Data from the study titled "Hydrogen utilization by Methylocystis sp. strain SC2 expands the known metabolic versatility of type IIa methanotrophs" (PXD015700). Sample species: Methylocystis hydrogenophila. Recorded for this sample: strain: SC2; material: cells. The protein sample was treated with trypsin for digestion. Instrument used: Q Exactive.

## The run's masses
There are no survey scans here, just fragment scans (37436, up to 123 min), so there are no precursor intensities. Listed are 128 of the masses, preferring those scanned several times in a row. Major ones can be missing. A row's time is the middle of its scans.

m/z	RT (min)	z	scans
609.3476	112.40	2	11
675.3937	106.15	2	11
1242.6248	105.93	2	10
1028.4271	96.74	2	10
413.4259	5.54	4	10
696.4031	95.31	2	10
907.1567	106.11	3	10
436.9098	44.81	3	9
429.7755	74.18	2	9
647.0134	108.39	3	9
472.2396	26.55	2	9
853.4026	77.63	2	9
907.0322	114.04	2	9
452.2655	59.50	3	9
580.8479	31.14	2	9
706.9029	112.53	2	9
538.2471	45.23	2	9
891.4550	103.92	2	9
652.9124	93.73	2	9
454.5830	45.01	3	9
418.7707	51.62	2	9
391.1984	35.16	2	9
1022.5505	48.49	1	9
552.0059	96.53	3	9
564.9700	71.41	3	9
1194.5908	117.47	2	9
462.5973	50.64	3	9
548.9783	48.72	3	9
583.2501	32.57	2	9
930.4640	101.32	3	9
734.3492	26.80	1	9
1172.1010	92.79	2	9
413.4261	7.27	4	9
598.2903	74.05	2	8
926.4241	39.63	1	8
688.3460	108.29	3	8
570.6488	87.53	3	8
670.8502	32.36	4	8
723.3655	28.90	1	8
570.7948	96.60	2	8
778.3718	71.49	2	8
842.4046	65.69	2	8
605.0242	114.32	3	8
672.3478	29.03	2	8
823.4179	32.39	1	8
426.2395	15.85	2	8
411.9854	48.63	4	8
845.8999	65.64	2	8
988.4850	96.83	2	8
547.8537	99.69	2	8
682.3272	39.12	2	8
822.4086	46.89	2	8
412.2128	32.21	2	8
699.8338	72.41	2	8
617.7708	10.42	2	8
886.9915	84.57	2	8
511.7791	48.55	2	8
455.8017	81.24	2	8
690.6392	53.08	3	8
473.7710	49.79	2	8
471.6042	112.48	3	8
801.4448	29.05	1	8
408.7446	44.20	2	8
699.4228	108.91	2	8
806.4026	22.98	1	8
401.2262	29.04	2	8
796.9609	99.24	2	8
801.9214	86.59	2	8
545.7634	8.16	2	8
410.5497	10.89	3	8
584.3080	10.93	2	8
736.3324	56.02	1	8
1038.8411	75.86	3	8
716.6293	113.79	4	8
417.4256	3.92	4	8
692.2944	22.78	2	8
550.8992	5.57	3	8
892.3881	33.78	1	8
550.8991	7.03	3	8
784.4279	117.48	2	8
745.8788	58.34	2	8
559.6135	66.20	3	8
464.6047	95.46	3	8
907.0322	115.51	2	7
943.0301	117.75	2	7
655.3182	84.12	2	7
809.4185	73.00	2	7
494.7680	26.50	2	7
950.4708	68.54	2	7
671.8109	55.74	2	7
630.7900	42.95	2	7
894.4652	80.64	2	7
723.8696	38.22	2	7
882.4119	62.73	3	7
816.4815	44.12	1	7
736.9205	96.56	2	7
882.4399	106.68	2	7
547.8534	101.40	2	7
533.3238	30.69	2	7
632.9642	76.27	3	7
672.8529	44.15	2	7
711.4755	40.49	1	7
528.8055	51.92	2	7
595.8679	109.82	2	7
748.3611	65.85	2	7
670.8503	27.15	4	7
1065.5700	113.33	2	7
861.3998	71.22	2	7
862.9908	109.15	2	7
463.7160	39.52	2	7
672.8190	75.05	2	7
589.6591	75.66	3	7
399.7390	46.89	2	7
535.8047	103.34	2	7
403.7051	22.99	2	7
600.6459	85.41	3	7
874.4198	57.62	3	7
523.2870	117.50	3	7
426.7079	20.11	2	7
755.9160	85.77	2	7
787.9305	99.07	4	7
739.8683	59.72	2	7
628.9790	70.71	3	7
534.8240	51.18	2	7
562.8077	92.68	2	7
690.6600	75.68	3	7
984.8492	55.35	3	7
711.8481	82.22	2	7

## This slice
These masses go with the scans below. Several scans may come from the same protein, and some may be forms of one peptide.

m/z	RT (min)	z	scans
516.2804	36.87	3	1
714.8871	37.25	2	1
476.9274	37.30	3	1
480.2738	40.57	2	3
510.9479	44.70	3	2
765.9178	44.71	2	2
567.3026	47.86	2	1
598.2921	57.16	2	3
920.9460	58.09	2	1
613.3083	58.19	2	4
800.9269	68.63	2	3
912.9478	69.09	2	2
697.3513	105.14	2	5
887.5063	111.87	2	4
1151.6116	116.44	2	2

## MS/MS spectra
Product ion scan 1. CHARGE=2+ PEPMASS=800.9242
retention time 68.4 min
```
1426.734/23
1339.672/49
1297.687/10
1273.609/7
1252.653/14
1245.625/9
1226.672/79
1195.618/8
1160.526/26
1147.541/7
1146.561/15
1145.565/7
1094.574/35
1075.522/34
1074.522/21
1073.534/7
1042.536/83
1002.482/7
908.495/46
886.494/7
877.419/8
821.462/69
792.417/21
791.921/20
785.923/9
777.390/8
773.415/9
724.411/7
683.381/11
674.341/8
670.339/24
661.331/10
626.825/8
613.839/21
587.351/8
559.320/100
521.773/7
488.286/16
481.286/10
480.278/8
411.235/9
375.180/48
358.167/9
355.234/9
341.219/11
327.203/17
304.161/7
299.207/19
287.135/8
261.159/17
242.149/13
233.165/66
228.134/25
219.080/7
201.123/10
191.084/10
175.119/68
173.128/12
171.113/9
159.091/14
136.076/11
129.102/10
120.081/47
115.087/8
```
Putative peptide: unidentified

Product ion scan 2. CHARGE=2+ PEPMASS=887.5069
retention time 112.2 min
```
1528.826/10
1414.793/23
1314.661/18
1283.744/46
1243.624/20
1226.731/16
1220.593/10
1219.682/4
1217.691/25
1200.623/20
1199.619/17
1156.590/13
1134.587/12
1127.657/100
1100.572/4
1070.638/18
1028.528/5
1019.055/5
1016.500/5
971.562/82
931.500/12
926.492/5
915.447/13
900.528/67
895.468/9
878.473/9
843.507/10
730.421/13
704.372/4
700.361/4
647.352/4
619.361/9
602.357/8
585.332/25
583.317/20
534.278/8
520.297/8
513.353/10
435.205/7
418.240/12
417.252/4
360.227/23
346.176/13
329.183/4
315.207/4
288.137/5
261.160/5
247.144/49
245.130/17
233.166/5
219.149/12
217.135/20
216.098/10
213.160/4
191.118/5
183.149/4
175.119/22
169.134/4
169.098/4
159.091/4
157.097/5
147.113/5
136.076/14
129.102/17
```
Putative peptide: VFIMGVGVAGLQAIATAR, probability 99%
Fragment matches:
1127.66  y12
971.56  y10
900.53  y9
247.14  b2
1283.74  y14
585.33  y6-NH3
360.23  b3
1414.79  y15
175.12  y1
217.14  int. IM-CO
1070.64  y11
245.13  int. IM
129.10  int. GV-CO
1226.73  y13
730.42  y7
219.15  a2
931.50  b10
418.24  y4
843.51  y8
1528.83  b16
619.36  a6
602.36  y6
157.10  int. GV
261.16  int. FI
288.14  int. MGV
233.17  int. FI-CO
704.37  b7
647.35  b6

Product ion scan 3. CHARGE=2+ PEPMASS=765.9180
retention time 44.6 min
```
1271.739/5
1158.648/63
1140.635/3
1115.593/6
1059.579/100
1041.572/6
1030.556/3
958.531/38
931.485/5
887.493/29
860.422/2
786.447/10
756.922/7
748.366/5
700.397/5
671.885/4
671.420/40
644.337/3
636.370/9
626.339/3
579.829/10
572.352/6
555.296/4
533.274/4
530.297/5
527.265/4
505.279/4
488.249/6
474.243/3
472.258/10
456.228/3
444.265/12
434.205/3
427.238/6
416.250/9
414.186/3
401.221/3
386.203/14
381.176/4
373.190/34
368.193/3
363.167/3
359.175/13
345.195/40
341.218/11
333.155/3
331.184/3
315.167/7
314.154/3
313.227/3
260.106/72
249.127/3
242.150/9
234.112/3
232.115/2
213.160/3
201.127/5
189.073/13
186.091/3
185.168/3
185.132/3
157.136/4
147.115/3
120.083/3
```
Putative peptide: MGAIVTATDVRPATK, probability 99%
Fragment matches:
1059.58  y10
260.11  b3
1158.65  y11
671.42  y6
345.20  a4
958.53  y9
373.19  b4
887.49  y8
444.27  a5
341.22  int. GAIV
786.45  y7
472.26  b5
579.83  y11++
636.37  y12++
242.15  int. GAI
416.25  y4
572.35  y5
1115.59  b11
1041.57  y10-H2O
700.40  y14++
1271.74  y12
530.30  y10++
671.89  y13++
555.30  b6-H2O
644.34  b7
147.12  y1
1140.64  y11-H2O
213.16  int. IV
626.34  b7-H2O
860.42  b9
232.12  a3

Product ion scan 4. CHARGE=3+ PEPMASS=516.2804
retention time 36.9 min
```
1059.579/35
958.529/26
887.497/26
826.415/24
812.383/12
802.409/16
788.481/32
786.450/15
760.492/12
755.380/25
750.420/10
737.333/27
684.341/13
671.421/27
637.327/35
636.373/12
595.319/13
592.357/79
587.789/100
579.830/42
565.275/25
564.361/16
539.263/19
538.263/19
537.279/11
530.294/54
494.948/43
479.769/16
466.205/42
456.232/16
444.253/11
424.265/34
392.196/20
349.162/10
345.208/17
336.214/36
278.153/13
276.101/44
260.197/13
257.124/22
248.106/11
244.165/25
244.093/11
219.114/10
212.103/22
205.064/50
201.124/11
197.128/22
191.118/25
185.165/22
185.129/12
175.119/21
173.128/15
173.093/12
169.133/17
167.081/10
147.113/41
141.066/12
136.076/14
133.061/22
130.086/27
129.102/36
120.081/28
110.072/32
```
Relative to scan 3, the neutral mass is about 16.00 Da heavier. Recurring here: that scan's y6, y7, y8, y9, y10, y10++, y11++ and y12++. Shifted by that mass: scan 3's b3 to 276.10.
Putative peptide: M[Oxidation]GAIVTATDVRPATK, probability 99%
Fragment matches:
530.29  y10++
205.06  b2
276.10  b3
494.95  prec-CH4SO+++
579.83  y11++
147.11  y1
336.21  y6++
129.10  y1-H2O
1059.58  y10
424.27  int. VRPA
671.42  y6
130.09  y1-NH3
958.53  y9
887.50  y8
212.10  b3-CH4SO
479.77  y9++
786.45  y7
141.07  b2-CH4SO
636.37  y12++
248.11  a3
444.25  y8++

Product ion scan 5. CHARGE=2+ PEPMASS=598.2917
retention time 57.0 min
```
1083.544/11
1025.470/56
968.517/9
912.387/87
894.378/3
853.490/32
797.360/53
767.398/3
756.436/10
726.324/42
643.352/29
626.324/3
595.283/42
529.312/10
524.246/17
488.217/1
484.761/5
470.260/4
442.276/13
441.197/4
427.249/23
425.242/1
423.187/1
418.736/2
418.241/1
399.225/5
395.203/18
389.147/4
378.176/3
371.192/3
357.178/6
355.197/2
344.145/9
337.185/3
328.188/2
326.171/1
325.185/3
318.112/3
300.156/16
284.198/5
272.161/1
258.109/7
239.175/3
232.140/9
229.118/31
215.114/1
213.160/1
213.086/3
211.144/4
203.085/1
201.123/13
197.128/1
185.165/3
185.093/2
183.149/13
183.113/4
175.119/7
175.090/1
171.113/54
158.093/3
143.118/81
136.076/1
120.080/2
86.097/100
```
Putative peptide: AVIDAMAEYGR, probability 99%
Fragment matches:
86.10  imm. L/I
912.39  y8
143.12  a2
1025.47  y9
171.11  b2
797.36  y7
595.28  y5
726.32  y6
229.12  int. ID
395.20  y3
524.25  y4
300.16  int. IDA
201.12  int. ID-CO
232.14  y2
175.12  y1
284.20  b3
399.23  b4
389.15  int. DAMA
470.26  b5
185.17  int. VI-CO
378.18  y3-NH3
894.38  y8-H2O
158.09  y1-NH3
318.11  int. DAM
328.19  int. VID
136.08  imm. Y
203.09  int. AM
213.16  int. VI
175.09  int. AM-CO
215.11  y2-NH3

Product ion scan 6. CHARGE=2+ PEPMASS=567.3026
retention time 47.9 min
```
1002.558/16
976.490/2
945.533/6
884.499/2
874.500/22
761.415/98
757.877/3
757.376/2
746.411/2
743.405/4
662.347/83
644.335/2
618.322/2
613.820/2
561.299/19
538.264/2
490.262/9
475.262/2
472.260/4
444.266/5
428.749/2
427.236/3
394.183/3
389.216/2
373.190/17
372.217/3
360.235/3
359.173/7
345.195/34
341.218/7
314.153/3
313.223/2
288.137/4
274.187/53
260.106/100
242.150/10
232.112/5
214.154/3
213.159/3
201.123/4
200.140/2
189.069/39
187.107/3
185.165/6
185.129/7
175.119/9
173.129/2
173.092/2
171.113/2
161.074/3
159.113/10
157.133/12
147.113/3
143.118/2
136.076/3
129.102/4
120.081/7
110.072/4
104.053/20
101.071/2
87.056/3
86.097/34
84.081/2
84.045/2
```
Compared with scan 3, the neutral mass is about 397.23 Da lighter. Recurring here: scan 3's b3, b4 and b5. Shifted by that mass: scan 3's y5 to 175.12 (y1 here), y6 to 274.19 (y2 here), y7 to 389.22 (y3 here), y8 to 490.26 (y4 here), y9 to 561.30 (y5 here).
Putative peptide: MGAIVTATDVR, probability 99%
Fragment matches:
260.11  b3
761.42  y7
662.35  y6
274.19  y2
189.07  b2
86.10  imm. L/I
345.20  a4
874.50  y8
104.05  imm. M
561.30  y5
373.19  b4
1002.56  y10
157.13  int. AI-CO
242.15  int. GAI
175.12  y1
490.26  y4
185.13  int. AI
341.22  int. GAIV
185.17  int. IV-CO
945.53  y9
444.27  a5
232.11  a3
472.26  b5
201.12  int. VT
743.41  y7-H2O
161.07  a2
213.16  int. IV
173.13  int. VT-CO
428.75  y8-H2O++
389.22  y3
173.09  int. TA

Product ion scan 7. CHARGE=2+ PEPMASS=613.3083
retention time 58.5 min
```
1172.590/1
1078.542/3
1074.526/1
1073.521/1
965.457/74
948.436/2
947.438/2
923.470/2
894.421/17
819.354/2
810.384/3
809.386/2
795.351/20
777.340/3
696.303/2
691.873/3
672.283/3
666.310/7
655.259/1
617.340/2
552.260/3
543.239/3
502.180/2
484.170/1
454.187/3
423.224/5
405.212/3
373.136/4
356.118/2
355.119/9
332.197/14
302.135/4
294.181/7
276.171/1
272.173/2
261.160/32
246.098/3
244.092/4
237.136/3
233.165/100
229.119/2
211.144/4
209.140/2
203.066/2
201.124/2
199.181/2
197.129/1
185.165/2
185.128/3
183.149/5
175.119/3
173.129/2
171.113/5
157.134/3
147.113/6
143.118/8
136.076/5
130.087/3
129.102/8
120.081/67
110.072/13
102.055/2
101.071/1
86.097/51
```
Putative peptide: FIAVENEEFK, probability 99%
Fragment matches:
233.17  a2
965.46  y8
120.08  imm. F
86.10  imm. L/I
261.16  b2
795.35  y6
894.42  y7
332.20  b3
143.12  int. AV-CO
129.10  y1-H2O
666.31  y5
294.18  y2
147.11  y1
171.11  int. AV
423.22  y3
373.14  int. ENE
244.09  int. EN
185.13  int. IA
130.09  y1-NH3
1078.54  y9
777.34  y6-H2O
405.21  y3-H2O
157.13  int. IA-CO
948.44  y8-NH3
201.12  int. VE-CO
502.18  int. ENEE
229.12  int. VE
947.44  y8-H2O
102.06  imm. E
276.17  y2-H2O

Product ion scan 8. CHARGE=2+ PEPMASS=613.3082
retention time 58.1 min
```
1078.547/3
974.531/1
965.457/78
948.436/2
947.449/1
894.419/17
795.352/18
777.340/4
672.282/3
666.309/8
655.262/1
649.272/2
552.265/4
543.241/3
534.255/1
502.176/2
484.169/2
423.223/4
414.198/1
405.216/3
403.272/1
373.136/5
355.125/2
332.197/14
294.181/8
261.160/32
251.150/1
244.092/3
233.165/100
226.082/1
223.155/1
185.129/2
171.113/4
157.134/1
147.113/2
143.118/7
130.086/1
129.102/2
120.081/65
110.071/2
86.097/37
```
The same precursor as scan 7 and at about the same time. Recurring here: that scan's y1, y2, y3, y5, y6, y7, y8 and y9.
Putative peptide: FIAVENEEFK, probability 99%
Fragment matches:
233.17  a2
965.46  y8
120.08  imm. F
86.10  imm. L/I
261.16  b2
795.35  y6
894.42  y7
332.20  b3
294.18  y2
666.31  y5
143.12  int. AV-CO
373.14  int. ENE
423.22  y3
552.27  y4
777.34  y6-H2O
171.11  int. AV
1078.55  y9
405.22  y3-H2O
244.09  int. EN
185.13  int. IA
502.18  int. ENEE
129.10  y1-H2O
147.11  y1
948.44  y8-NH3
355.13  int. ENE-H2O
947.45  y8-H2O
157.13  int. IA-CO
534.26  y4-H2O
130.09  y1-NH3
226.08  int. EN-H2O
414.20  int. AVEN

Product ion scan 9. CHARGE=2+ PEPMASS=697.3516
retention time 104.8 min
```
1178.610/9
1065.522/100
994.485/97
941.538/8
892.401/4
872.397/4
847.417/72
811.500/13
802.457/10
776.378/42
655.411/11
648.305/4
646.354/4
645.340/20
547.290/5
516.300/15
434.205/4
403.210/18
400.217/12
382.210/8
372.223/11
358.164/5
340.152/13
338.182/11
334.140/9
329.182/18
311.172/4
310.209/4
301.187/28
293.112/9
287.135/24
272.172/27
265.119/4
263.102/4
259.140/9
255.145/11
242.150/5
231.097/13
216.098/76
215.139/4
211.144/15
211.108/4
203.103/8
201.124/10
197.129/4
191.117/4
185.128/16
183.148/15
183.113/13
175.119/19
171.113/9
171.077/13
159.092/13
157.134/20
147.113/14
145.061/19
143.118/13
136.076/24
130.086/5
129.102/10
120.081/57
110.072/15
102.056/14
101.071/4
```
Putative peptide: SGAIAFAMELMPR, probability 99%
Fragment matches:
1065.52  y9
994.49  y8
216.10  b3
847.42  y7
120.08  imm. F
776.38  y6
301.19  a4
272.17  y2
157.13  int. AI-CO
645.34  y5
145.06  b2
175.12  y1
329.18  b4
403.21  y3
185.13  int. AI
516.30  y4
102.06  imm. E
400.22  b5
372.22  a5
255.15  y2-NH3
1178.61  y10
382.21  b5-H2O
242.15  int. GAI
547.29  b6
311.17  b4-H2O

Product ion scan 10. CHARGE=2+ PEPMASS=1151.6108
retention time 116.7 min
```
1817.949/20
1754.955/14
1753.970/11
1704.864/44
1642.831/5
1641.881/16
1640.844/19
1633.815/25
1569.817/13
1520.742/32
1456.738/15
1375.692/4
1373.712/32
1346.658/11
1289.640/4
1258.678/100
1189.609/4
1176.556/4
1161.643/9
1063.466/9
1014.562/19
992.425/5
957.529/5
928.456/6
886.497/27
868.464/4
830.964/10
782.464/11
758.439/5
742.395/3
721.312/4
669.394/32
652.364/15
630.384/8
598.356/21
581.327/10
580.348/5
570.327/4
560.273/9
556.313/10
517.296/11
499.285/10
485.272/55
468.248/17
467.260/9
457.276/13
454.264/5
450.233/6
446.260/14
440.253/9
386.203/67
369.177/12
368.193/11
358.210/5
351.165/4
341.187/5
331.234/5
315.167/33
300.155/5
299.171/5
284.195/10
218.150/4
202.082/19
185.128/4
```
Putative peptide: SNLAVIAIM[Oxidation]DPFGAGAQLADLAK, probability 99%
Fragment matches:
1258.68  y13
386.20  b4
485.27  b5
1704.86  y17
315.17  b3
1520.74  y15
1373.71  y14
669.39  b7
886.50  y9
1633.82  y16
598.36  b6
1817.95  y18
1014.56  y11
202.08  b2
468.25  b5-NH3
1456.74  y15-CH4SO
652.36  b7-NH3
446.26  y4
457.28  a5
1569.82  y16-CH4SO
369.18  b4-NH3
517.30  y5
368.19  b4-H2O
284.20  int. LAV
499.29  y5-H2O
467.26  b5-H2O
630.38  y6
299.17  int. NLA
758.44  y7
300.16  int. LAD
957.53  y10
331.23  y3
580.35  b6-H2O
358.21  a4
218.15  y2
185.13  int. LA

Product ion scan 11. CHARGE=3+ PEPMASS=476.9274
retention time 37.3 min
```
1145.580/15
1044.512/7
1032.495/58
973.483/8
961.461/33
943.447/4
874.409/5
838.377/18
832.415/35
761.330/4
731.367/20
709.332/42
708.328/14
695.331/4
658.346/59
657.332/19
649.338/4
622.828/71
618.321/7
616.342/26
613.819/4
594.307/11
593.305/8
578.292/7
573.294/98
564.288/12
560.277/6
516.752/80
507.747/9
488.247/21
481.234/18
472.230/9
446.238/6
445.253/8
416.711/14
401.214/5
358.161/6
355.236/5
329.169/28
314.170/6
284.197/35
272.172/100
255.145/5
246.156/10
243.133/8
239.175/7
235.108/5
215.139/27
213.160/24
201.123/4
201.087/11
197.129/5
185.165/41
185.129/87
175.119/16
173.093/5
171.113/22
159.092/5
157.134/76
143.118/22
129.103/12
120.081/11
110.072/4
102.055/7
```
Putative peptide: IAVLAETDKSEPR, probability 99%
Fragment matches:
272.17  y2
573.29  y10++
185.13  b2
516.75  y9++
157.13  a2
622.83  y11++
658.35  y12++
1032.50  y9
185.17  int. VL-CO
284.20  b3
832.42  y7
961.46  y8
616.34  y5
213.16  int. VL
171.11  int. AV
143.12  int. AV-CO
488.25  y4
731.37  y6
481.23  y8++
175.12  y1
1145.58  y10
416.71  y7++
564.29  y10-H2O++
201.09  int. AE
472.23  y8-H2O++
507.75  y9-H2O++
102.06  imm. E
314.17  int. LAE
255.15  y2-NH3
173.09  int. AE-CO
355.24  int. AVLA
401.21  y3
613.82  y11-H2O++
943.45  y8-H2O
649.34  y12-H2O++

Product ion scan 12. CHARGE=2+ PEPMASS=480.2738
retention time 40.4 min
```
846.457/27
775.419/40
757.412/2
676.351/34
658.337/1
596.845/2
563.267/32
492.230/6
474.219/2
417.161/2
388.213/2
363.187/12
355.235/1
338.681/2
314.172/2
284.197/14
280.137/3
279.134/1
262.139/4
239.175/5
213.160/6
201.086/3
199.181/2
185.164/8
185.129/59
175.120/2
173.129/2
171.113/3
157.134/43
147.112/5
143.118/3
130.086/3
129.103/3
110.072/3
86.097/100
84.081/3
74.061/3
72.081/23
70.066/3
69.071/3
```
Compared with scan 11, the neutral mass is about 469.23 Da lighter. The peaks in common include that scan's b2 and b3. Shifted by that mass: that scan's y5 to 147.11 (y1 here), y6 to 262.14 (y2 here), y7 to 363.19 (y3 here), y8 to 492.23 (y4 here), y9 to 563.27 (y5 here).
Putative peptide: IAVLAETDK, probability 99%
Fragment matches:
86.10  imm. L/I
185.13  b2
157.13  a2
775.42  y7
676.35  y6
563.27  y5
846.46  y8
72.08  imm. V
284.20  b3
363.19  y3
185.16  int. VL-CO
492.23  y4
213.16  int. VL
147.11  y1
262.14  y2
129.10  y1-H2O
143.12  int. AV-CO
130.09  y1-NH3
84.08  imm. K-NH3
74.06  imm. T
201.09  int. AE
171.11  int. AV
474.22  y4-H2O
338.68  y6++
314.17  int. LAE
757.41  y7-H2O
388.21  y7++
417.16  int. AETD
355.24  int. AVLA
658.34  y6-H2O

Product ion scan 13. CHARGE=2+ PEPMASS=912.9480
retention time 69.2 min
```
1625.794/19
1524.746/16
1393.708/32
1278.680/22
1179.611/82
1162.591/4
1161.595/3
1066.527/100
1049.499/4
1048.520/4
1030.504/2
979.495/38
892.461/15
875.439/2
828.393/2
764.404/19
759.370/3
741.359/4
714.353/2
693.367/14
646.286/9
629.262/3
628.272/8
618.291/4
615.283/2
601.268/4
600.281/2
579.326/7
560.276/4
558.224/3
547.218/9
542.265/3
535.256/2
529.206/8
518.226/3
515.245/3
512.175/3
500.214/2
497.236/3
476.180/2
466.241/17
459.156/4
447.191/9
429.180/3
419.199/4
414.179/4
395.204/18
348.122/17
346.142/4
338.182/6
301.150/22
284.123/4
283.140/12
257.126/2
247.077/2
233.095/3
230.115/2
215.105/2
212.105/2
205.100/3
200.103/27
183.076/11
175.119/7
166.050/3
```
Putative peptide: AQTMDVLSSQANLAGYR, probability 99%
Fragment matches:
1066.53  y10
1179.61  y11
979.50  y9
1393.71  y13
200.10  b2
301.15  b3
1278.68  y12
764.40  y7
1625.79  y15
395.20  y3
466.24  y4
348.12  int. TMD
1524.75  y14
892.46  y8
693.37  y6
283.14  b3-H2O
183.08  b2-NH3
447.19  int. TMDV
646.29  b6
547.22  b5
628.27  b6-H2O
529.21  b5-H2O
579.33  y5
175.12  y1
338.18  y2
1049.50  y10-NH3
1162.59  y11-NH3
741.36  b7-H2O
284.12  b3-NH3
346.14  int. MDV
1048.52  y10-H2O
618.29  a6
414.18  b4-H2O
759.37  b7
1161.60  y11-H2O
205.10  int. TM-CO
233.10  int. TM
629.26  b6-NH3
476.18  int. QTMD
875.44  y8-NH3
230.12  int. QT
212.11  int. QT-H2O
828.39  b8-H2O

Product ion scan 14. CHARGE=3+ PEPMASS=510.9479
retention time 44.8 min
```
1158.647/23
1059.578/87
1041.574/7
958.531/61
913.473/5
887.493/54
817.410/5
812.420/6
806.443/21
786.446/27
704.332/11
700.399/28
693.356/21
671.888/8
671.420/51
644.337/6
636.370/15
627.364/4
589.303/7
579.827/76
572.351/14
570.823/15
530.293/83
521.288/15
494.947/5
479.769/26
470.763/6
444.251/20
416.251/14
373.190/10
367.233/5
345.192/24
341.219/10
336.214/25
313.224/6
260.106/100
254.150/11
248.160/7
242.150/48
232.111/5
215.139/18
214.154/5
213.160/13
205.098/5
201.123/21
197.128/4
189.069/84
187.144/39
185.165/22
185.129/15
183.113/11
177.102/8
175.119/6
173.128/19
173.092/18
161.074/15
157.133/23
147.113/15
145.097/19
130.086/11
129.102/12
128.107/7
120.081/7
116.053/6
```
The same neutral mass as scan 3, in a different charge state and at about the same time. The peaks in common include scan 3's y9, y10, y10++, y11, y11++, y12++, y13++ and y14++.
Putative peptide: MGAIVTATDVRPATK, probability 99%
Fragment matches:
260.11  b3
1059.58  y10
189.07  b2
530.29  y10++
579.83  y11++
958.53  y9
887.49  y8
671.42  y6
242.15  int. GAI
700.40  y14++
786.45  y7
479.77  y9++
336.21  y6++
157.13  int. AI-CO
1158.65  y11
185.17  int. IV-CO
201.12  int. VT
444.25  y8++
173.13  int. VT-CO
145.10  int. TA-CO
173.09  int. TA
570.82  y11-H2O++
185.13  int. AI
161.07  a2
636.37  y12++
521.29  y10-H2O++
147.11  y1
572.35  y5
416.25  y4
213.16  int. IV
129.10  y1-H2O
183.11  int. VT-H2O
130.09  y1-NH3
341.22  int. GAIV
373.19  b4
671.89  y13++
1041.57  y10-H2O
248.16  y2
470.76  y9-H2O++
644.34  b7
232.11  a3
627.36  y12-H2O++

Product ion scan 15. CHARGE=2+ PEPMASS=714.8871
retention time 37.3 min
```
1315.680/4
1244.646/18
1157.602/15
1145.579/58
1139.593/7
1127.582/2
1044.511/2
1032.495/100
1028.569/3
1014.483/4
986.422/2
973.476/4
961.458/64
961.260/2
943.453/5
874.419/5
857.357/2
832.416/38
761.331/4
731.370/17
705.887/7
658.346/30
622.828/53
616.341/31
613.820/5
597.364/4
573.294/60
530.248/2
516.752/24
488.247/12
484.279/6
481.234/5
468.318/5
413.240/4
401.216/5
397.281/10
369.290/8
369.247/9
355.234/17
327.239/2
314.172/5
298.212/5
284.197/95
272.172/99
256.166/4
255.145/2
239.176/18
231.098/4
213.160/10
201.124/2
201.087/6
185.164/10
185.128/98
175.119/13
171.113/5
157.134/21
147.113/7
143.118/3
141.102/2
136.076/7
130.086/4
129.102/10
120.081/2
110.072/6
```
The same neutral mass as scan 11, in a different charge state and at about the same time. Recurring here: that scan's y8, y8++, y9, y9++, y10, y10++, y11++ and y12++.
Putative peptide: IAVLAETDKSEPR, probability 99%
Fragment matches:
1032.50  y9
272.17  y2
185.13  b2
284.20  b3
961.46  y8
573.29  y10++
1145.58  y10
622.83  y11++
832.42  y7
616.34  y5
658.35  y12++
516.75  y9++
157.13  a2
1244.65  y11
355.23  int. AVLA
731.37  y6
1157.60  b11
175.12  y1
488.25  y4
213.16  int. VL
185.16  int. VL-CO
397.28  b4
1139.59  b11-H2O
705.89  prec-H2O++
201.09  int. AE
171.11  int. AV
613.82  y11-H2O++
401.22  y3
468.32  b5
943.45  y8-H2O
481.23  y8++
314.17  int. LAE
1014.48  y9-H2O
1315.68  y12
597.36  b6
413.24  int. VLAE
231.10  int. ET
143.12  int. AV-CO
1028.57  b10
255.15  y2-NH3

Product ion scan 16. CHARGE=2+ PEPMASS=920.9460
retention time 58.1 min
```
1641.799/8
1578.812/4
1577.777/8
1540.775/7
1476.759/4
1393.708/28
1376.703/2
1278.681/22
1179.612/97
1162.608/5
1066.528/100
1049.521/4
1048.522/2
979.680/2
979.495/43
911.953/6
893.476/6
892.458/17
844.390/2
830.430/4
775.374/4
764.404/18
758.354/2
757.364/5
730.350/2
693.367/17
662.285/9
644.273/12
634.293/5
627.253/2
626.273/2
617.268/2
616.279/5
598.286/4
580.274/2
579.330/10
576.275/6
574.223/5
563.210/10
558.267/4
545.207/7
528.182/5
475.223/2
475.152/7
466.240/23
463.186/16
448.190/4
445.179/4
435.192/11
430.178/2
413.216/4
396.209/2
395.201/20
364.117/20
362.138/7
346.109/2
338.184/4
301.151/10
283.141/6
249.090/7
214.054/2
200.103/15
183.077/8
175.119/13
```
Compared with scan 13, this peptide measures about 16.00 Da heavier. The peaks in common include that scan's y6, y7, y8, y9, y10, y11, y12 and y13. Shifted by that mass: scan 13's b5 to 563.21, b6 to 662.29, b7 to 775.37, y15 to 1641.80.
Putative peptide: AQTM[Oxidation]DVLSSQANLAGYR, probability 99%
Fragment matches:
1066.53  y10
1179.61  y11
979.50  y9
1393.71  y13
466.24  y4
1278.68  y12
364.12  int. TM[Oxidation]D
395.20  y3
764.40  y7
693.37  y6
892.46  y8
463.19  int. TM[Oxidation]DV
200.10  b2
175.12  y1
644.27  b6-H2O
579.33  y5
301.15  b3
563.21  b5
662.29  b6
183.08  b2-NH3
1641.80  y15
249.09  int. TM[Oxidation]
362.14  int. M[Oxidation]DV
545.21  b5-H2O
911.95  prec-H2O++
283.14  b3-H2O
757.36  b7-H2O
338.18  y2
598.29  b6-CH4SO
775.37  b7
448.19  b4
1048.52  y10-H2O
346.11  int. TM[Oxidation]D-H2O
430.18  b4-H2O
475.22  int. M[Oxidation]DVL
844.39  b8-H2O

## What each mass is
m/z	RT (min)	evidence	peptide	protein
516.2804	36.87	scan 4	M[Oxidation]GAIVTATDVRPATK	proton-translocating NAD(P)(+) transhydrogenase (A0ABX6EIP5)
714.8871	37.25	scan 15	IAVLAETDKSEPR	proton-translocating NAD(P)(+) transhydrogenase (A0ABX6EIP5)
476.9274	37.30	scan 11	IAVLAETDKSEPR	proton-translocating NAD(P)(+) transhydrogenase (A0ABX6EIP5)
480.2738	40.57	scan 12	IAVLAETDK	proton-translocating NAD(P)(+) transhydrogenase (A0ABX6EIP5)
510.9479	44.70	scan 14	MGAIVTATDVRPATK	proton-translocating NAD(P)(+) transhydrogenase (A0ABX6EIP5)
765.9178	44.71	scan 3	MGAIVTATDVRPATK	proton-translocating NAD(P)(+) transhydrogenase (A0ABX6EIP5)
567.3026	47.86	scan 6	MGAIVTATDVR	proton-translocating NAD(P)(+) transhydrogenase (A0ABX6EIP5)
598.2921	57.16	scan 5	AVIDAMAEYGR	proton-translocating NAD(P)(+) transhydrogenase (A0ABX6EIP5)
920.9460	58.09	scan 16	AQTM[Oxidation]DVLSSQANLAGYR	proton-translocating NAD(P)(+) transhydrogenase (A0ABX6EIP5)
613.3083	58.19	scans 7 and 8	FIAVENEEFK	proton-translocating NAD(P)(+) transhydrogenase (A0ABX6EIP5)
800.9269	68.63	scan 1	unknown	-
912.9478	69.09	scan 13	AQTMDVLSSQANLAGYR	proton-translocating NAD(P)(+) transhydrogenase (A0ABX6EIP5)
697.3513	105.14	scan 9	SGAIAFAMELMPR	proton-translocating NAD(P)(+) transhydrogenase (A0ABX6EIP5)
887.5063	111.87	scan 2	VFIMGVGVAGLQAIATAR	proton-translocating NAD(P)(+) transhydrogenase (A0ABX6EIP5)
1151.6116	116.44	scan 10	SNLAVIAIM[Oxidation]DPFGAGAQLADLAK	proton-translocating NAD(P)(+) transhydrogenase (A0ABX6EIP5)

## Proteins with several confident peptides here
- Scans 2, 3, 4, 5, 6, 7, 8, 9, 10, 11, 12, 13, 14, 15 and 16: 10 peptides of proton-translocating NAD(P)(+) transhydrogenase (F7D13_11055, A0ABX6EIP5, Methylocystis rosea). These scans cover residues 3-15, 87-122, 126-153, 170-187, 189-203 and 213-222 of its 375 residues.